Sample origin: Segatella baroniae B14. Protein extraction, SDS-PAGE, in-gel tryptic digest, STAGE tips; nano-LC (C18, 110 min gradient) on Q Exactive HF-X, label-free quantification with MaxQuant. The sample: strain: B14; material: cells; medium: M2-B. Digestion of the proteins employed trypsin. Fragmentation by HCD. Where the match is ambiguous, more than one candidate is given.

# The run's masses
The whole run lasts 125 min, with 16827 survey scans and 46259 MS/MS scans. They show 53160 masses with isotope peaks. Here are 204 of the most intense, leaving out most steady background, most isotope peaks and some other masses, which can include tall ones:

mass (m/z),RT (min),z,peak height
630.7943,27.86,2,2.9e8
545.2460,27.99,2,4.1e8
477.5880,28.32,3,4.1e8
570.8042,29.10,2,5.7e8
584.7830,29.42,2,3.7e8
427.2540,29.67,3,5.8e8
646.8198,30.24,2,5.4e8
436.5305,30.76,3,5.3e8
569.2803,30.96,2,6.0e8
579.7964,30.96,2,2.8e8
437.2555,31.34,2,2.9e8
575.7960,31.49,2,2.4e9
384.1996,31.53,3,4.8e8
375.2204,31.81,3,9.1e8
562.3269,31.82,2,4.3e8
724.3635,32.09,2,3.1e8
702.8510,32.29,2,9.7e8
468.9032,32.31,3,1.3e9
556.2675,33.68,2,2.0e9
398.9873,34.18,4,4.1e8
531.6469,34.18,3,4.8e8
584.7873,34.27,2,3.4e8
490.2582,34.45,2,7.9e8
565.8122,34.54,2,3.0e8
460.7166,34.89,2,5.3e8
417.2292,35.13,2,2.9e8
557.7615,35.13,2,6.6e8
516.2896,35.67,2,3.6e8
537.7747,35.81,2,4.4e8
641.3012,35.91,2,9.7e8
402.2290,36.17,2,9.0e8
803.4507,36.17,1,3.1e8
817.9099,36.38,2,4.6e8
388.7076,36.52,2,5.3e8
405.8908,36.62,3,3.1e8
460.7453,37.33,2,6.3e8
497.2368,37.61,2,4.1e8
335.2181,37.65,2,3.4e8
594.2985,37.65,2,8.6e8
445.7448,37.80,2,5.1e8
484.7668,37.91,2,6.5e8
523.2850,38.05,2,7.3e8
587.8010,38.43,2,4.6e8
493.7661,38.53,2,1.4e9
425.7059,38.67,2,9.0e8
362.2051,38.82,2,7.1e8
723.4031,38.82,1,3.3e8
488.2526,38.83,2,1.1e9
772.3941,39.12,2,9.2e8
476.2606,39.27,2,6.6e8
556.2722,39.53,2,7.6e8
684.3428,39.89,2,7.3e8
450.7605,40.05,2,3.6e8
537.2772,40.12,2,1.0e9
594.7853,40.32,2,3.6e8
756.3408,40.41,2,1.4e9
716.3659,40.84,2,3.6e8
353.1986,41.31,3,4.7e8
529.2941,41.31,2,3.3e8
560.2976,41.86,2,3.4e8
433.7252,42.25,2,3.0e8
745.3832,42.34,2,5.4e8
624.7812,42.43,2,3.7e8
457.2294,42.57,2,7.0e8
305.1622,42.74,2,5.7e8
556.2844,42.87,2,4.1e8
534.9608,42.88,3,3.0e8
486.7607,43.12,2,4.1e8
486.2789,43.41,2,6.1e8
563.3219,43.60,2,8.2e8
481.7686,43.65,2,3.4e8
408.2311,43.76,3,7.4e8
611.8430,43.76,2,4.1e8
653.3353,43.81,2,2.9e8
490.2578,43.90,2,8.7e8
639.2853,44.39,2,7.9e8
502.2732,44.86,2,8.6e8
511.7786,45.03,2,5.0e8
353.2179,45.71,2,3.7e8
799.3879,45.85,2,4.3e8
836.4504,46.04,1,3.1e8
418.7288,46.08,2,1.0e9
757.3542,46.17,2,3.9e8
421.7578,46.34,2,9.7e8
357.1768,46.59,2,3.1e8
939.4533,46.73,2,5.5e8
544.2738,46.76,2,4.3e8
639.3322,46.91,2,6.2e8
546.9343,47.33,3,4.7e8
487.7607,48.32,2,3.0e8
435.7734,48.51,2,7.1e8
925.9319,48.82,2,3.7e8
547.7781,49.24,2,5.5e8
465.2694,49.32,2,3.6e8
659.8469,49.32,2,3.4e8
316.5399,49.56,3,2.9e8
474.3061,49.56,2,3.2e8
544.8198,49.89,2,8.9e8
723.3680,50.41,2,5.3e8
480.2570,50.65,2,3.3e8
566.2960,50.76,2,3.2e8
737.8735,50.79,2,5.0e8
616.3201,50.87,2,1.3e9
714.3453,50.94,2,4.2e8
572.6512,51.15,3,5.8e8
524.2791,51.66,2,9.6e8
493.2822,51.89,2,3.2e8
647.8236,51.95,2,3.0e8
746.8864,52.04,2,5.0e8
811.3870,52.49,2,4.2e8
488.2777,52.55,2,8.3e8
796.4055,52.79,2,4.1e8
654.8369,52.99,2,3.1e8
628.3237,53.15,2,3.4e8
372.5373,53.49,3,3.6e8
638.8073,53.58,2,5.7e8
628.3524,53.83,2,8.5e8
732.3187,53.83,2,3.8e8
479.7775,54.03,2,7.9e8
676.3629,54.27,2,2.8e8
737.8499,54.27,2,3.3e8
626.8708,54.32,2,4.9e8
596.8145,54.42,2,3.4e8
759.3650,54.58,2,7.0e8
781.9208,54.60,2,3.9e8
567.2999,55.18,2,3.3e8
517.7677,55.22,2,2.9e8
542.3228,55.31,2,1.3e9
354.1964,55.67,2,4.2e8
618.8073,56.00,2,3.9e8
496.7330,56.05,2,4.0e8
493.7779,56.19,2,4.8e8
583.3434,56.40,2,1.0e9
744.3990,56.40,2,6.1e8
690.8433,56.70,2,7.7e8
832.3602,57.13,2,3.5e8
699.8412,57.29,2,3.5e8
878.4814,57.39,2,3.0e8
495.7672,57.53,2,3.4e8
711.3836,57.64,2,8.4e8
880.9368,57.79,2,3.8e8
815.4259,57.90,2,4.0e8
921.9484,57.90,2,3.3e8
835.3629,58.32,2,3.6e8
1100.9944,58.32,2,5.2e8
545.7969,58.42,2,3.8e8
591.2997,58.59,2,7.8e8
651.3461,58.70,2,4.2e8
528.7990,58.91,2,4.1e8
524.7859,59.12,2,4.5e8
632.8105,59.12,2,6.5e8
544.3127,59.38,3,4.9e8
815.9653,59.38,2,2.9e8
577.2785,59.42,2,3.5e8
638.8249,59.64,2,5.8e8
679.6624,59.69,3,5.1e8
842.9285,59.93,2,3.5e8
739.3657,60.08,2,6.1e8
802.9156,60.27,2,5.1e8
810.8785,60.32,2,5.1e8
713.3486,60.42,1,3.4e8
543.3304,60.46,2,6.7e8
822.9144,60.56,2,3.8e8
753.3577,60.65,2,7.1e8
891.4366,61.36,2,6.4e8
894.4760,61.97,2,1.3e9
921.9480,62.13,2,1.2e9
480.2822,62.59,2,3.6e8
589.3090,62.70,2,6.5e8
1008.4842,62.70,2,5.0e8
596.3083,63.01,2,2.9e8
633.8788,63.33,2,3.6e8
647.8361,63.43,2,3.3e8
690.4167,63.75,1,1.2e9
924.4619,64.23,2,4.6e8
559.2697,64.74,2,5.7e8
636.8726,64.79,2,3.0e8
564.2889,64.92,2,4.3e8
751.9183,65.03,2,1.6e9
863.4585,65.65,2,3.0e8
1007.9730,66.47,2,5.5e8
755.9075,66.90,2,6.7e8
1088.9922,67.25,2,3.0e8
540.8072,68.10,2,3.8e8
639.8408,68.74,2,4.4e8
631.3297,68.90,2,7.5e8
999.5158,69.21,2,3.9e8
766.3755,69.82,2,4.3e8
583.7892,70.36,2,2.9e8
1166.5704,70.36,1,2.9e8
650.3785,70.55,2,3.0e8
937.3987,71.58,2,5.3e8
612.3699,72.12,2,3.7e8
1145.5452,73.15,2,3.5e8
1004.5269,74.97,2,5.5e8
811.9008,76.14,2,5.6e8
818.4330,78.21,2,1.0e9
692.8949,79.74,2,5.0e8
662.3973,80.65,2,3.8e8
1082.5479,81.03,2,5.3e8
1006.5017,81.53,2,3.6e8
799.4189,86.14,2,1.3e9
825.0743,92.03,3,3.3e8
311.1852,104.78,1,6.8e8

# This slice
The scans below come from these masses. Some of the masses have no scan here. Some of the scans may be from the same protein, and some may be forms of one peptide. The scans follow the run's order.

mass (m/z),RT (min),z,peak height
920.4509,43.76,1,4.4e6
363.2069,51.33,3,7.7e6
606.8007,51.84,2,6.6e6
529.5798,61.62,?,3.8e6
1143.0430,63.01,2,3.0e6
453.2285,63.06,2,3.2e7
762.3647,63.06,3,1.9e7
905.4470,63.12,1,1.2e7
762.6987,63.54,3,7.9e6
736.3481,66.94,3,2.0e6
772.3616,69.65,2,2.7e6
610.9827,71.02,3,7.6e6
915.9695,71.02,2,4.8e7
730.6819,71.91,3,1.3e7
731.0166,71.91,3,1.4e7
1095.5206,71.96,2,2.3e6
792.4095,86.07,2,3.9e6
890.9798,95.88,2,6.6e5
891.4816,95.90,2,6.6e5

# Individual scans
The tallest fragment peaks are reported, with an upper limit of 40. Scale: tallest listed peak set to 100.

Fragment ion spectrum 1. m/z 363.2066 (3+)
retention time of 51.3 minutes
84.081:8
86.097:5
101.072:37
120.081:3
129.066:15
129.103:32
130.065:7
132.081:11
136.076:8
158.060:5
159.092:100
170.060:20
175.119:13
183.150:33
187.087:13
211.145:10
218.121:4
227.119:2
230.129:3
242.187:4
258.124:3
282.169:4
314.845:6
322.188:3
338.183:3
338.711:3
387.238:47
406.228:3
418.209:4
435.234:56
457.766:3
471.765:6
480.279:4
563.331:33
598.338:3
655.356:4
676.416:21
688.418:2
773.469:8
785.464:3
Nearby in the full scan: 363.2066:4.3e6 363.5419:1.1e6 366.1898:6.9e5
Peak identities:
175.119,y1 +R
338.183,y2 +Y
435.234,y3 +P
218.121,y3²⁺
563.331,y4 +K
282.169,y4²⁺
676.416,y5 +L
338.711,y5²⁺
773.469,y6 +P
387.238,y6²⁺
480.279,y7²⁺ +W
129.066,b2 +GA
418.209,y3-NH3
471.765,y7-NH3²⁺
101.072,a2
183.150,internal PL-CO
211.145,internal PL
230.129,internal AW-CO
242.187,internal LK
258.124,internal AW
84.081,Imm-K-NH3
86.097,Imm-L/I
136.076,Imm-Y
159.092,Imm-W
Best hit: GAWPLKPYR (confidence 0.99)
From: Beta-galactosidase (PBR_1723, D8DW02, Segatella baroniae)

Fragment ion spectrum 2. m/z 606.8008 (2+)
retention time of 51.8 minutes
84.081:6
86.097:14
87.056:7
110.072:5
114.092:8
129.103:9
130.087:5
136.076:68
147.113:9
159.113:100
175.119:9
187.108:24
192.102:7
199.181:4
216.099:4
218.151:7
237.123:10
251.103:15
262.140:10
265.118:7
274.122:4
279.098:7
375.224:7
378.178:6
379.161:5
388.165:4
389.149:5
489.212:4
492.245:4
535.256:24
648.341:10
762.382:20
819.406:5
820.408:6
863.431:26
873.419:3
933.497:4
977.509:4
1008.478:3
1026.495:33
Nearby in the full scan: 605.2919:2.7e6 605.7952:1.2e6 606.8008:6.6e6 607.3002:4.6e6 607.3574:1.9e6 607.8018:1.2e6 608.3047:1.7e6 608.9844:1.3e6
Peak identities:
147.113,y1 +K
262.140,y2 +D
375.224,y3 +I
535.256,y4 +C(+57.02)
648.341,y5 +I
762.382,y6 +N
863.431,y7 +T
1026.495,y8 +Y
187.108,b2 +SV
129.103,y1-H2O
130.087,y1-NH3
1008.478,y8-H2O
159.113,a2
216.099,internal TN
237.123,internal YT-CO
265.118,internal YT
274.122,internal IC(+57.02)
379.161,internal YTN
388.165,internal NIC(+57.02)
389.149,internal C(+57.02)ID
489.212,internal TNIC(+57.02)
492.245,internal YTNI
84.081,Imm-K-NH3
86.097,Imm-L/I
87.056,Imm-N
136.076,Imm-Y
Best hit: SVYTNIC(+57.02)IDK (confidence 0.99)
From: Beta-galactosidase (PBR_1723, D8DW02, Segatella baroniae)

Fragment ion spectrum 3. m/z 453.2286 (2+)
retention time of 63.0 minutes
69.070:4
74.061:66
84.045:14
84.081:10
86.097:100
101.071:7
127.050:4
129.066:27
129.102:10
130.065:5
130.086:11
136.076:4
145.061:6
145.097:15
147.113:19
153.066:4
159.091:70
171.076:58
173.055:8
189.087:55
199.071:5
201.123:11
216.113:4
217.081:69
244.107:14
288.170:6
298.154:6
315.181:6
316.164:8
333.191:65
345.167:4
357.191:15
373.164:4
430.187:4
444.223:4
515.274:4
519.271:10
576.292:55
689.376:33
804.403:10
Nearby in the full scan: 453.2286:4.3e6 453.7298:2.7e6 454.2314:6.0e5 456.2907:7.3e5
Peak identities:
147.113,y1 +K
333.191,y2 +W
519.271,y3 +W
576.292,y4 +G
689.376,y5 +I
804.403,y6 +D
217.081,b2 +TD
129.102,y1-H2O
130.086,y1-NH3
315.181,y2-H2O
316.164,y2-NH3
199.071,b2-H2O
74.061,a1
189.087,a2
444.223,precursor-H2O²⁺
216.113,internal GW-CO
244.107,internal GW
357.191,internal IGW
373.164,internal WW
430.187,internal GWW
84.081,Imm-K-NH3
86.097,Imm-L/I
159.091,Imm-W
Best hit: TDIGWWK (confidence 0.99)
From: Beta-galactosidase (PBR_1723, D8DW02, Segatella baroniae)

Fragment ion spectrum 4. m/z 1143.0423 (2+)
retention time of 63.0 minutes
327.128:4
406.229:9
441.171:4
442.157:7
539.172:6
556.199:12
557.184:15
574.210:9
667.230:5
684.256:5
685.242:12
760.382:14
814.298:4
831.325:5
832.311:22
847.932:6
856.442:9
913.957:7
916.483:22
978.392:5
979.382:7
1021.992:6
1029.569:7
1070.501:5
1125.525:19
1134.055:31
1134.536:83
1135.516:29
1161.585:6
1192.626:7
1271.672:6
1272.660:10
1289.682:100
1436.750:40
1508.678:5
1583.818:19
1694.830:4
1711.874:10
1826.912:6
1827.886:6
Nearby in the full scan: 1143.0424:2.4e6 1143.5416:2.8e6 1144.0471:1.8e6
Peak identities:
406.229,y4
760.382,y7 +PQE
916.483,y8 +R
1029.569,y9 +I
1192.626,y10 +Y
1289.682,y11 +P
1436.750,y12 +F
1583.818,y13 +F
1711.874,y14 +Q
856.442,y14²⁺
1826.912,y15 +D
913.957,y15²⁺
1021.992,y17²⁺ +TD
574.210,b5
1271.672,y11-H2O
1272.660,y11-NH3
847.932,y14-NH3²⁺
1070.501,y18-NH3²⁺
327.128,b3-NH3
441.171,b4-H2O
442.157,b4-NH3
556.199,b5-H2O
557.184,b5-NH3
684.256,b6-H2O
685.242,b6-NH3
831.325,b7-H2O
832.311,b7-NH3
978.392,b8-H2O
979.382,b8-NH3
1508.678,b12-NH3
1134.536,precursor-NH3²⁺
Best hit: QNTDDQFFPYIRPQETGTK (confidence 0.99)
From: Beta-galactosidase (PBR_1723, D8DW02, Segatella baroniae)

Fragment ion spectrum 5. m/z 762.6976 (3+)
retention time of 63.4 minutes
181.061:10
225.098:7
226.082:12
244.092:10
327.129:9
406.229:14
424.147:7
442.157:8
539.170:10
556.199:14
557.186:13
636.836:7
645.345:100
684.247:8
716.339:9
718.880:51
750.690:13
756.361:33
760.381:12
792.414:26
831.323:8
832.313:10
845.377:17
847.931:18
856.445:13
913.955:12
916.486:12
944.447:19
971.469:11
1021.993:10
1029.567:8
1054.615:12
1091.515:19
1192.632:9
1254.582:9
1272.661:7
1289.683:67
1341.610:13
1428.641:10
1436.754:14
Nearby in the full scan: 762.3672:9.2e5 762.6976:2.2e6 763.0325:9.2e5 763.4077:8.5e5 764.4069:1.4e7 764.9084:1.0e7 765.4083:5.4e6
Peak identities:
406.229,y4
760.381,y7 +PQE
916.486,y8 +R
1029.567,y9 +I
1192.632,y10 +Y
1289.683,y11 +P
645.345,y11²⁺
1436.754,y12 +F
718.880,y12²⁺
792.414,y13²⁺ +F
856.445,y14²⁺ +Q
913.955,y15²⁺ +D
971.469,y16²⁺ +D
1021.993,y17²⁺ +T
1272.661,y11-NH3
636.836,y11-NH3²⁺
847.931,y14-NH3²⁺
225.098,b2-H2O
226.082,b2-NH3
327.129,b3-NH3
442.157,b4-NH3
556.199,b5-H2O
557.186,b5-NH3
831.323,b7-H2O
832.313,b7-NH3
756.361,precursor-H2O³⁺
244.092,internal DQ
Best hit: QNTDDQFFPYIRPQETGTK isolated at M+1 (confidence 0.99)
From: Beta-galactosidase (PBR_1723, D8DW02, Segatella baroniae)

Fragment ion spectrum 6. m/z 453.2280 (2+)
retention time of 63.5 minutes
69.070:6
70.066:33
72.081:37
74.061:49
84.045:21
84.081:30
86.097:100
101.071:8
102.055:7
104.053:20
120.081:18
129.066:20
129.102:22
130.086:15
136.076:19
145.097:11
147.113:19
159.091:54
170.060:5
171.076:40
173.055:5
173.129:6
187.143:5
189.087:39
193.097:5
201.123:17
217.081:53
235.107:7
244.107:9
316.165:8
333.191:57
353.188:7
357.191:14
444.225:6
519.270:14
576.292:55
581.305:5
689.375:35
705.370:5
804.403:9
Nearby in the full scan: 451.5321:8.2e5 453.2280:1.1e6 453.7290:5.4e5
Same precursor as scan 3. Recurring here: scan 3's b2, y1, y2, y3, y4, y5 and y6.
Peak identities:
147.113,y1 +K
333.191,y2 +W
519.270,y3 +W
576.292,y4 +G
689.375,y5 +I
804.403,y6 +D
217.081,b2 +TD
129.102,y1-H2O
130.086,y1-NH3
316.165,y2-NH3
74.061,a1
189.087,a2
444.225,precursor-H2O²⁺
244.107,internal GW
357.191,internal IGW
84.081,Imm-K-NH3
86.097,Imm-L/I
159.091,Imm-W
Best hit: TDIGWWK (confidence 0.99)
From: Beta-galactosidase (PBR_1723, D8DW02, Segatella baroniae)

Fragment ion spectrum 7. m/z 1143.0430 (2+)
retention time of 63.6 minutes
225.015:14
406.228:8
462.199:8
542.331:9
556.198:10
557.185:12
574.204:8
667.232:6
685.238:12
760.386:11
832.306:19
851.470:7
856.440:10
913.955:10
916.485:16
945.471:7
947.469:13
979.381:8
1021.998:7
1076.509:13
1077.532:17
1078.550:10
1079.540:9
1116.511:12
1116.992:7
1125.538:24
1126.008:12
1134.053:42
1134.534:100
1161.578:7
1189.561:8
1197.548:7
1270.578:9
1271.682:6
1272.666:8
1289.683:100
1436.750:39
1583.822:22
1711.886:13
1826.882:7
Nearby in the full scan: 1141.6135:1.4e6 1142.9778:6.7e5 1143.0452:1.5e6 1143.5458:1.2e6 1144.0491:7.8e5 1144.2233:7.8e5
The same precursor as scan 4. Recurring here: scan 4's y11, y12, y13, y14, y14²⁺, y15, y15²⁺ and y17²⁺.
Peak identities:
406.228,y4
760.386,y7 +PQE
916.485,y8 +R
1289.683,y11 +PYI
1436.750,y12 +F
1583.822,y13 +F
1711.886,y14 +Q
856.440,y14²⁺
1826.882,y15 +D
913.955,y15²⁺
1021.998,y17²⁺ +TD
574.204,b5
1271.682,y11-H2O
1272.666,y11-NH3
556.198,b5-H2O
557.185,b5-NH3
685.238,b6-NH3
832.306,b7-NH3
979.381,b8-NH3
1134.053,precursor-H2O²⁺
1134.534,precursor-NH3²⁺
Best hit: QNTDDQFFPYIRPQETGTK (confidence 0.99)
From: Beta-galactosidase (PBR_1723, D8DW02, Segatella baroniae)

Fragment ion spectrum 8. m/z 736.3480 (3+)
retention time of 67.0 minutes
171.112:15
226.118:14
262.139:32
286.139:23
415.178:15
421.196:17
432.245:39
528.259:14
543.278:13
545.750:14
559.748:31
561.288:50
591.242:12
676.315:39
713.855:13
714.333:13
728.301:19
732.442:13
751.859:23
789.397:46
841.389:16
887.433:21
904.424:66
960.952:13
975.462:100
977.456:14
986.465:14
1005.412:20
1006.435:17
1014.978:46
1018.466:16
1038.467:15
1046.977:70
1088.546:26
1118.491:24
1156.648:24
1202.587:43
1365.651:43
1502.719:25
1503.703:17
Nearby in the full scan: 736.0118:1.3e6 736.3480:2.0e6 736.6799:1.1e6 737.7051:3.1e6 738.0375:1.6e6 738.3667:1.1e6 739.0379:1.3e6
Peak identities:
262.139,y2 +DK
432.245,y4 +GL
561.288,y5 +E
676.315,y6 +D
789.397,y7 +L
904.424,y8 +D
975.462,y9 +A
1088.546,y10 +I
1202.587,y11 +N
1365.651,y12 +Y
1502.719,y13 +H
751.859,y13²⁺
887.433,y16²⁺ +SAL
960.952,y17²⁺ +M(+15.99)
1018.466,y18²⁺ +D
1046.977,y19²⁺ +G
171.112,b2 +IG
286.139,b3 +D
591.242,b6 +M(+15.99)SA
841.389,b8 +LH
421.196,b8²⁺
1118.491,b10 +YN
559.748,b10²⁺
543.278,y5-H2O
986.465,y18-CH4SO²⁺
1014.978,y19-CH4SO²⁺
1038.467,y19-NH3²⁺
528.259,internal LHYN
Best hit: IGDM(+15.99)SALHYNIADLDEGLDK isolated at M+1 (confidence 0.99)
From: Beta-galactosidase (PBR_1723, D8DW02, Segatella baroniae)

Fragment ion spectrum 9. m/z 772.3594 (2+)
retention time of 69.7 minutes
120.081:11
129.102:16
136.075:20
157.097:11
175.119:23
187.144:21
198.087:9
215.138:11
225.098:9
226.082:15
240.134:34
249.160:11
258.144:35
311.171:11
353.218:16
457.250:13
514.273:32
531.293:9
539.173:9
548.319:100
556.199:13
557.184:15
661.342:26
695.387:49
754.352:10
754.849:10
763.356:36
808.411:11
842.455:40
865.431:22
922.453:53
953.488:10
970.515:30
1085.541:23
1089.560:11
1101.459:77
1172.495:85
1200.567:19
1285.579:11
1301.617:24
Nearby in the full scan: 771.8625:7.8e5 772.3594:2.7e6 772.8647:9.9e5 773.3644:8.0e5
Compared with scan 4, the neutral mass is about 741.37 Da lighter. Moved by the same mass: that scan's y8 to 175.119 (y1 here), y11 to 548.319 (y4 here), y12 to 695.387 (y5 here), y13 to 842.455 (y6 here), y14 to 970.515 (y7 here).
Peak identities:
175.119,y1 +R
548.319,y4 +PYI
695.387,y5 +F
842.455,y6 +F
970.515,y7 +Q
1085.541,y8 +D
1200.567,y9 +D
1301.617,y10 +T
531.293,y4-NH3
953.488,y7-NH3
225.098,b2-H2O
226.082,b2-NH3
556.199,b5-H2O
557.184,b5-NH3
763.356,precursor-H2O²⁺
120.081,Imm-F
136.075,Imm-Y
Best hit: QNTDDQFFPYIR (confidence 0.99)
From: Beta-galactosidase (PBR_1723, D8DW02, Segatella baroniae)

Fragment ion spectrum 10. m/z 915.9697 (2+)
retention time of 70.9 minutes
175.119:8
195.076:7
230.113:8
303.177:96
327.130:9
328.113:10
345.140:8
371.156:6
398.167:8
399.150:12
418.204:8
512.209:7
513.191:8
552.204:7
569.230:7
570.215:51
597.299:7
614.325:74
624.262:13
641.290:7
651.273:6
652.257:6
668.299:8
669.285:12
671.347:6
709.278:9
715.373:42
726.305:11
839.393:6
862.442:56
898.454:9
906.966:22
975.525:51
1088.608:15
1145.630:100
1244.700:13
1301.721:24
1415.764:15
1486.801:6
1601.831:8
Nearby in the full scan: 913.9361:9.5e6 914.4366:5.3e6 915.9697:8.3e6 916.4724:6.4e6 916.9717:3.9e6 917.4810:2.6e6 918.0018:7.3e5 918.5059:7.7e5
Peak identities:
175.119,y1 +R
303.177,y2 +Q
418.204,y3 +D
614.325,y5 +PV
715.373,y6 +T
862.442,y7 +F
975.525,y8 +L
1088.608,y9 +L
1145.630,y10 +G
1244.700,y11 +V
1301.721,y12 +G
1415.764,y13 +N
1486.801,y14 +A
1601.831,y15 +D
230.113,b2 +QT
345.140,b3 +D
597.299,y5-NH3
327.130,b3-H2O
328.113,b3-NH3
398.167,b4-H2O
399.150,b4-NH3
512.209,b5-H2O
513.191,b5-NH3
569.230,b6-H2O
570.215,b6-NH3
668.299,b7-H2O
669.285,b7-NH3
726.305,b8-NH3
839.393,b9-NH3
906.966,precursor-H2O²⁺
Best hit: QTDANGVGLLFTPVDQR (confidence 0.99)
From: Beta-galactosidase (PBR_1723, D8DW02, Segatella baroniae)

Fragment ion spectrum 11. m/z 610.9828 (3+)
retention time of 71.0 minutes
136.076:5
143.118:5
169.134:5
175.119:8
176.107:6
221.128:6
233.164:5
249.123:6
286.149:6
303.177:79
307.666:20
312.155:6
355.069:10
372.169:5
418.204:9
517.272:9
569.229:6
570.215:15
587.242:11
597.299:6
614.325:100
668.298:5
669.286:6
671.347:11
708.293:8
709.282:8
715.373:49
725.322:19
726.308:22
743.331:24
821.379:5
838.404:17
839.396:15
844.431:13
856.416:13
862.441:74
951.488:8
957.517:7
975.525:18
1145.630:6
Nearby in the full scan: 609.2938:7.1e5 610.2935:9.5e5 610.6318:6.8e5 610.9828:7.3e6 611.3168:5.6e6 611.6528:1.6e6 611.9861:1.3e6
Same neutral mass as scan 10, in a different charge state and at about the same time. The peaks in common include scan 10's y1, y2, y3, y5, y6, y7, y8 and y10.
Peak identities:
175.119,y1 +R
303.177,y2 +Q
418.204,y3 +D
517.272,y4 +V
614.325,y5 +P
307.666,y5²⁺
715.373,y6 +T
862.441,y7 +F
975.525,y8 +L
1145.630,y10 +GL
587.242,b6
743.331,b8 +VG
856.416,b9 +L
286.149,y2-NH3
597.299,y5-NH3
844.431,y7-H2O
957.517,y8-H2O
569.229,b6-H2O
570.215,b6-NH3
668.298,b7-H2O
669.286,b7-NH3
725.322,b8-H2O
726.308,b8-NH3
838.404,b9-H2O
839.396,b9-NH3
951.488,b10-H2O
221.128,internal FT-CO
249.123,internal FT
312.155,internal PVD
Best hit: QTDANGVGLLFTPVDQR (confidence 0.99)
From: Beta-galactosidase (PBR_1723, D8DW02, Segatella baroniae)

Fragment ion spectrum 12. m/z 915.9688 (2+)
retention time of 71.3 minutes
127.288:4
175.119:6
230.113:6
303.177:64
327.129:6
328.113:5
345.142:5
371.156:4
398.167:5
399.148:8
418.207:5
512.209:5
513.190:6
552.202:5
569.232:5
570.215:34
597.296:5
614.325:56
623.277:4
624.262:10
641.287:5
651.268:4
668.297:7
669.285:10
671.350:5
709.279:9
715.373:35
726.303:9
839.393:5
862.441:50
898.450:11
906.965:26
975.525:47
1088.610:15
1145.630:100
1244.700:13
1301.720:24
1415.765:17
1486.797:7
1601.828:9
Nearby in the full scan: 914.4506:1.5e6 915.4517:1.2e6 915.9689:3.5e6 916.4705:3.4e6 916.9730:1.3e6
Same precursor as scan 10 and at about the same time. Recurring here: scan 10's y8, y9, y10, y11, y12, y13, y14 and y15.
Peak identities:
175.119,y1 +R
303.177,y2 +Q
418.207,y3 +D
614.325,y5 +PV
715.373,y6 +T
862.441,y7 +F
975.525,y8 +L
1088.610,y9 +L
1145.630,y10 +G
1244.700,y11 +V
1301.720,y12 +G
1415.765,y13 +N
1486.797,y14 +A
1601.828,y15 +D
230.113,b2 +QT
345.142,b3 +D
597.296,y5-NH3
327.129,b3-H2O
328.113,b3-NH3
398.167,b4-H2O
399.148,b4-NH3
512.209,b5-H2O
513.190,b5-NH3
569.232,b6-H2O
570.215,b6-NH3
668.297,b7-H2O
669.285,b7-NH3
726.303,b8-NH3
839.393,b9-NH3
906.965,precursor-H2O²⁺
Best hit: QTDANGVGLLFTPVDQR (confidence 0.99)
From: Beta-galactosidase (PBR_1723, D8DW02, Segatella baroniae)

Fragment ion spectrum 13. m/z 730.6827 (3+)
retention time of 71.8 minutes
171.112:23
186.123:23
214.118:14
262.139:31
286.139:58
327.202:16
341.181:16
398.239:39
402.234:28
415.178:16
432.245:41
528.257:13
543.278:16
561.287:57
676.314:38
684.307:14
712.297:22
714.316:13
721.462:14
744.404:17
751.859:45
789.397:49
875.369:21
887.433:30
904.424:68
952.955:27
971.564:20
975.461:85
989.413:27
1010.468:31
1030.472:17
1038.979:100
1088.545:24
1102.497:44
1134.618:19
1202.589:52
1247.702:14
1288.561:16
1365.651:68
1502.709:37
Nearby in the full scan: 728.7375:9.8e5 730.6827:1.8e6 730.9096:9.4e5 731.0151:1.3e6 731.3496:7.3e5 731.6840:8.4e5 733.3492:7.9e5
Peak identities:
262.139,y2 +DK
432.245,y4 +GL
561.287,y5 +E
676.314,y6 +D
789.397,y7 +L
904.424,y8 +D
975.461,y9 +A
1088.545,y10 +I
1202.589,y11 +N
1365.651,y12 +Y
1502.709,y13 +H
751.859,y13²⁺
887.433,y16²⁺ +SAL
952.955,y17²⁺ +M
1010.468,y18²⁺ +D
1038.979,y19²⁺ +G
171.112,b2 +IG
286.139,b3 +D
1102.497,b10
543.278,y5-H2O
1030.472,y19-NH3²⁺
415.178,internal ADLD
528.257,internal LHYN
Best hit: IGDMSALHYNIADLDEGLDK (confidence 0.99)
From: Beta-galactosidase (PBR_1723, D8DW02, Segatella baroniae)
Probably co-isolated: NVLYYSPLIPGPK, 2+, precursor 730.91. Ions: b2 214.118, b3 327.202, y4 398.239, y7 721.462, y10 1134.618, y11 1247.702

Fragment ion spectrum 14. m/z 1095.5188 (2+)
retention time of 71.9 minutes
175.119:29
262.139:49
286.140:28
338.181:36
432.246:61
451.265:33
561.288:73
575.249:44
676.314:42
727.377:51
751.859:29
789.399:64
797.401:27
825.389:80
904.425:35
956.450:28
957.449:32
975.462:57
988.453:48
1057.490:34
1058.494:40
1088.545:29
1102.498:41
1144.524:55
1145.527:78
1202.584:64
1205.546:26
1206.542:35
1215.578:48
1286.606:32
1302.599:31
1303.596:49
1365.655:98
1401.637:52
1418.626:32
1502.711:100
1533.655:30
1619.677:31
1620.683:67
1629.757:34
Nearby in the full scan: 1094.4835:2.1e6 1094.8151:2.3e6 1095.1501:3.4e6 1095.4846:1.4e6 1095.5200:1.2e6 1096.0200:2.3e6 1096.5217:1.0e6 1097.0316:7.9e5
The same neutral mass as scan 13, in a different charge state and at about the same time. Shared peaks include scan 13's y7, y8, y9, y10, y11, y12, y13 and y13²⁺.
Peak identities:
262.139,y2 +DK
432.246,y4 +GL
561.288,y5 +E
676.314,y6 +D
789.399,y7 +L
904.425,y8 +D
975.462,y9 +A
1088.545,y10 +I
1202.584,y11 +N
1365.655,y12 +Y
1502.711,y13 +H
751.859,y13²⁺
286.140,b3 +IGD
575.249,b6 +MSA
825.389,b8 +LH
988.453,b9 +Y
1102.498,b10 +N
1215.578,b11 +I
1401.637,b13 +AD
1629.757,b15 +LD
957.449,y9-H2O
956.450,b18-NH3²⁺
797.401,a8
Best hit: IGDMSALHYNIADLDEGLDK (confidence 0.99)
From: Beta-galactosidase (PBR_1723, D8DW02, Segatella baroniae)

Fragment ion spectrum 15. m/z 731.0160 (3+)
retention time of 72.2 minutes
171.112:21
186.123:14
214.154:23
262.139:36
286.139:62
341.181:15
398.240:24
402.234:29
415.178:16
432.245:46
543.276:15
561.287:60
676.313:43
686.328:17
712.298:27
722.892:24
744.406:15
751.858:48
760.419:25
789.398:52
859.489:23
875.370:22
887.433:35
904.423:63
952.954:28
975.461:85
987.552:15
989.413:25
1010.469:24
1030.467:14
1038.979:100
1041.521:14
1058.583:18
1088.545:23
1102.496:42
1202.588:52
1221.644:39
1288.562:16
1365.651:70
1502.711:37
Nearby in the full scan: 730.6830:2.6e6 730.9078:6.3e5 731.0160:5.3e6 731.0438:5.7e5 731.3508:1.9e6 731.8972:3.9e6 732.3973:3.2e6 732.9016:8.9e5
Peak identities:
262.139,y2 +DK
432.245,y4 +GL
561.287,y5 +E
676.313,y6 +D
789.398,y7 +L
904.423,y8 +D
975.461,y9 +A
1088.545,y10 +I
1202.588,y11 +N
1365.651,y12 +Y
1502.711,y13 +H
751.858,y13²⁺
887.433,y16²⁺ +SAL
952.954,y17²⁺ +M
1010.469,y18²⁺ +D
1038.979,y19²⁺ +G
171.112,b2 +IG
286.139,b3 +D
1102.496,b10
543.276,y5-H2O
1030.467,y19-NH3²⁺
Best hit: IGDMSALHYNIADLDEGLDK isolated at M+1 (confidence 0.99)
From: Beta-galactosidase (PBR_1723, D8DW02, Segatella baroniae)

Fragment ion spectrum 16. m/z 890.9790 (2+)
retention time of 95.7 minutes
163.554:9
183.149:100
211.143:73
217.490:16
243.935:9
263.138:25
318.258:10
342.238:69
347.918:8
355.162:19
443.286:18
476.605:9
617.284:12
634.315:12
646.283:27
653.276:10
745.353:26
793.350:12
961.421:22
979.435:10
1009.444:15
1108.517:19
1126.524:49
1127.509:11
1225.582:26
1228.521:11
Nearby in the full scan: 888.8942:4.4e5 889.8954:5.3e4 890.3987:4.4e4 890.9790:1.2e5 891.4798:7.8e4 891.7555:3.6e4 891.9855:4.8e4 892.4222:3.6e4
Peak identities:
342.238,y3 +PIL
443.286,y4 +T
617.284,b6
745.353,b7 +Q
979.435,b9 +FS
1126.524,b10 +F
1225.582,b11 +V
1108.517,b10-H2O
355.162,internal PAAD
646.283,internal PAADYQ
Best hit: VPAADYQFSFVLTPIL (confidence 0.90)
From: Beta-galactosidase (PBR_1723, D8DW02, Segatella baroniae)

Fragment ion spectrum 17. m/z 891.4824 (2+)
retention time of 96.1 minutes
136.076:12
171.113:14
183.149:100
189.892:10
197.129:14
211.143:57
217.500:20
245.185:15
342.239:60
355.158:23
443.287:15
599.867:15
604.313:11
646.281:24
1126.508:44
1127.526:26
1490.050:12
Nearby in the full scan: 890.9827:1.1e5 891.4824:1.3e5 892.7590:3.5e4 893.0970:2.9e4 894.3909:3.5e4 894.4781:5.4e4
Peak identities:
245.185,y2 +IL
342.239,y3 +P
443.287,y4 +T
197.129,b2 +VP
1126.508,b10
355.158,internal PAAD
646.281,internal PAADYQ
136.076,Imm-Y
Best hit: VPAADYQFSFVLTPIL isolated at M+1 (confidence 0.90)
From: Beta-galactosidase (PBR_1723, D8DW02, Segatella baroniae)

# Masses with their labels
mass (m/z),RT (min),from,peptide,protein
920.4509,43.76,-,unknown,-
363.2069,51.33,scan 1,GAWPLKPYR,Beta-galactosidase (D8DW02)
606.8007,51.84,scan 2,SVYTNIC(+57.02)IDK,Beta-galactosidase (D8DW02)
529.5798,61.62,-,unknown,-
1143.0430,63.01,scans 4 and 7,QNTDDQFFPYIRPQETGTK,Beta-galactosidase (D8DW02)
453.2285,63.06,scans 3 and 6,TDIGWWK,Beta-galactosidase (D8DW02)
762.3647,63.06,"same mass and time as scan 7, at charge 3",QNTDDQFFPYIRPQETGTK,Beta-galactosidase (D8DW02)
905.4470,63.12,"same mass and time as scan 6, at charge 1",TDIGWWK,Beta-galactosidase (D8DW02)
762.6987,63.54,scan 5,QNTDDQFFPYIRPQETGTK isolated at M+1,Beta-galactosidase (D8DW02)
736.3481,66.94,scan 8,IGDM(+15.99)SALHYNIADLDEGLDK isolated at M+1,Beta-galactosidase (D8DW02)
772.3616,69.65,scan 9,QNTDDQFFPYIR,Beta-galactosidase (D8DW02)
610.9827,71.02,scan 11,QTDANGVGLLFTPVDQR,Beta-galactosidase (D8DW02)
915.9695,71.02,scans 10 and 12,QTDANGVGLLFTPVDQR,Beta-galactosidase (D8DW02)
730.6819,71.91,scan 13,IGDMSALHYNIADLDEGLDK,Beta-galactosidase (D8DW02)
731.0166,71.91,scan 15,IGDMSALHYNIADLDEGLDK isolated at M+1,Beta-galactosidase (D8DW02)
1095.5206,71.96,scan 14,IGDMSALHYNIADLDEGLDK,Beta-galactosidase (D8DW02)
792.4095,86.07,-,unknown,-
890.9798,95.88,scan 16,VPAADYQFSFVLTPIL,Beta-galactosidase (D8DW02)
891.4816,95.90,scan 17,VPAADYQFSFVLTPIL isolated at M+1,Beta-galactosidase (D8DW02)

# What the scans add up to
- Scans 1, 2, 3, 4, 5, 6, 7, 8, 9, 10, 11, 12, 13, 14, 15, 16 and 17: 8 peptides of Beta-galactosidase (PBR_1723, D8DW02, Segatella baroniae). These scans cover residues 946-1008, 1019-1028 and 1040-1064 of its 1064 residues.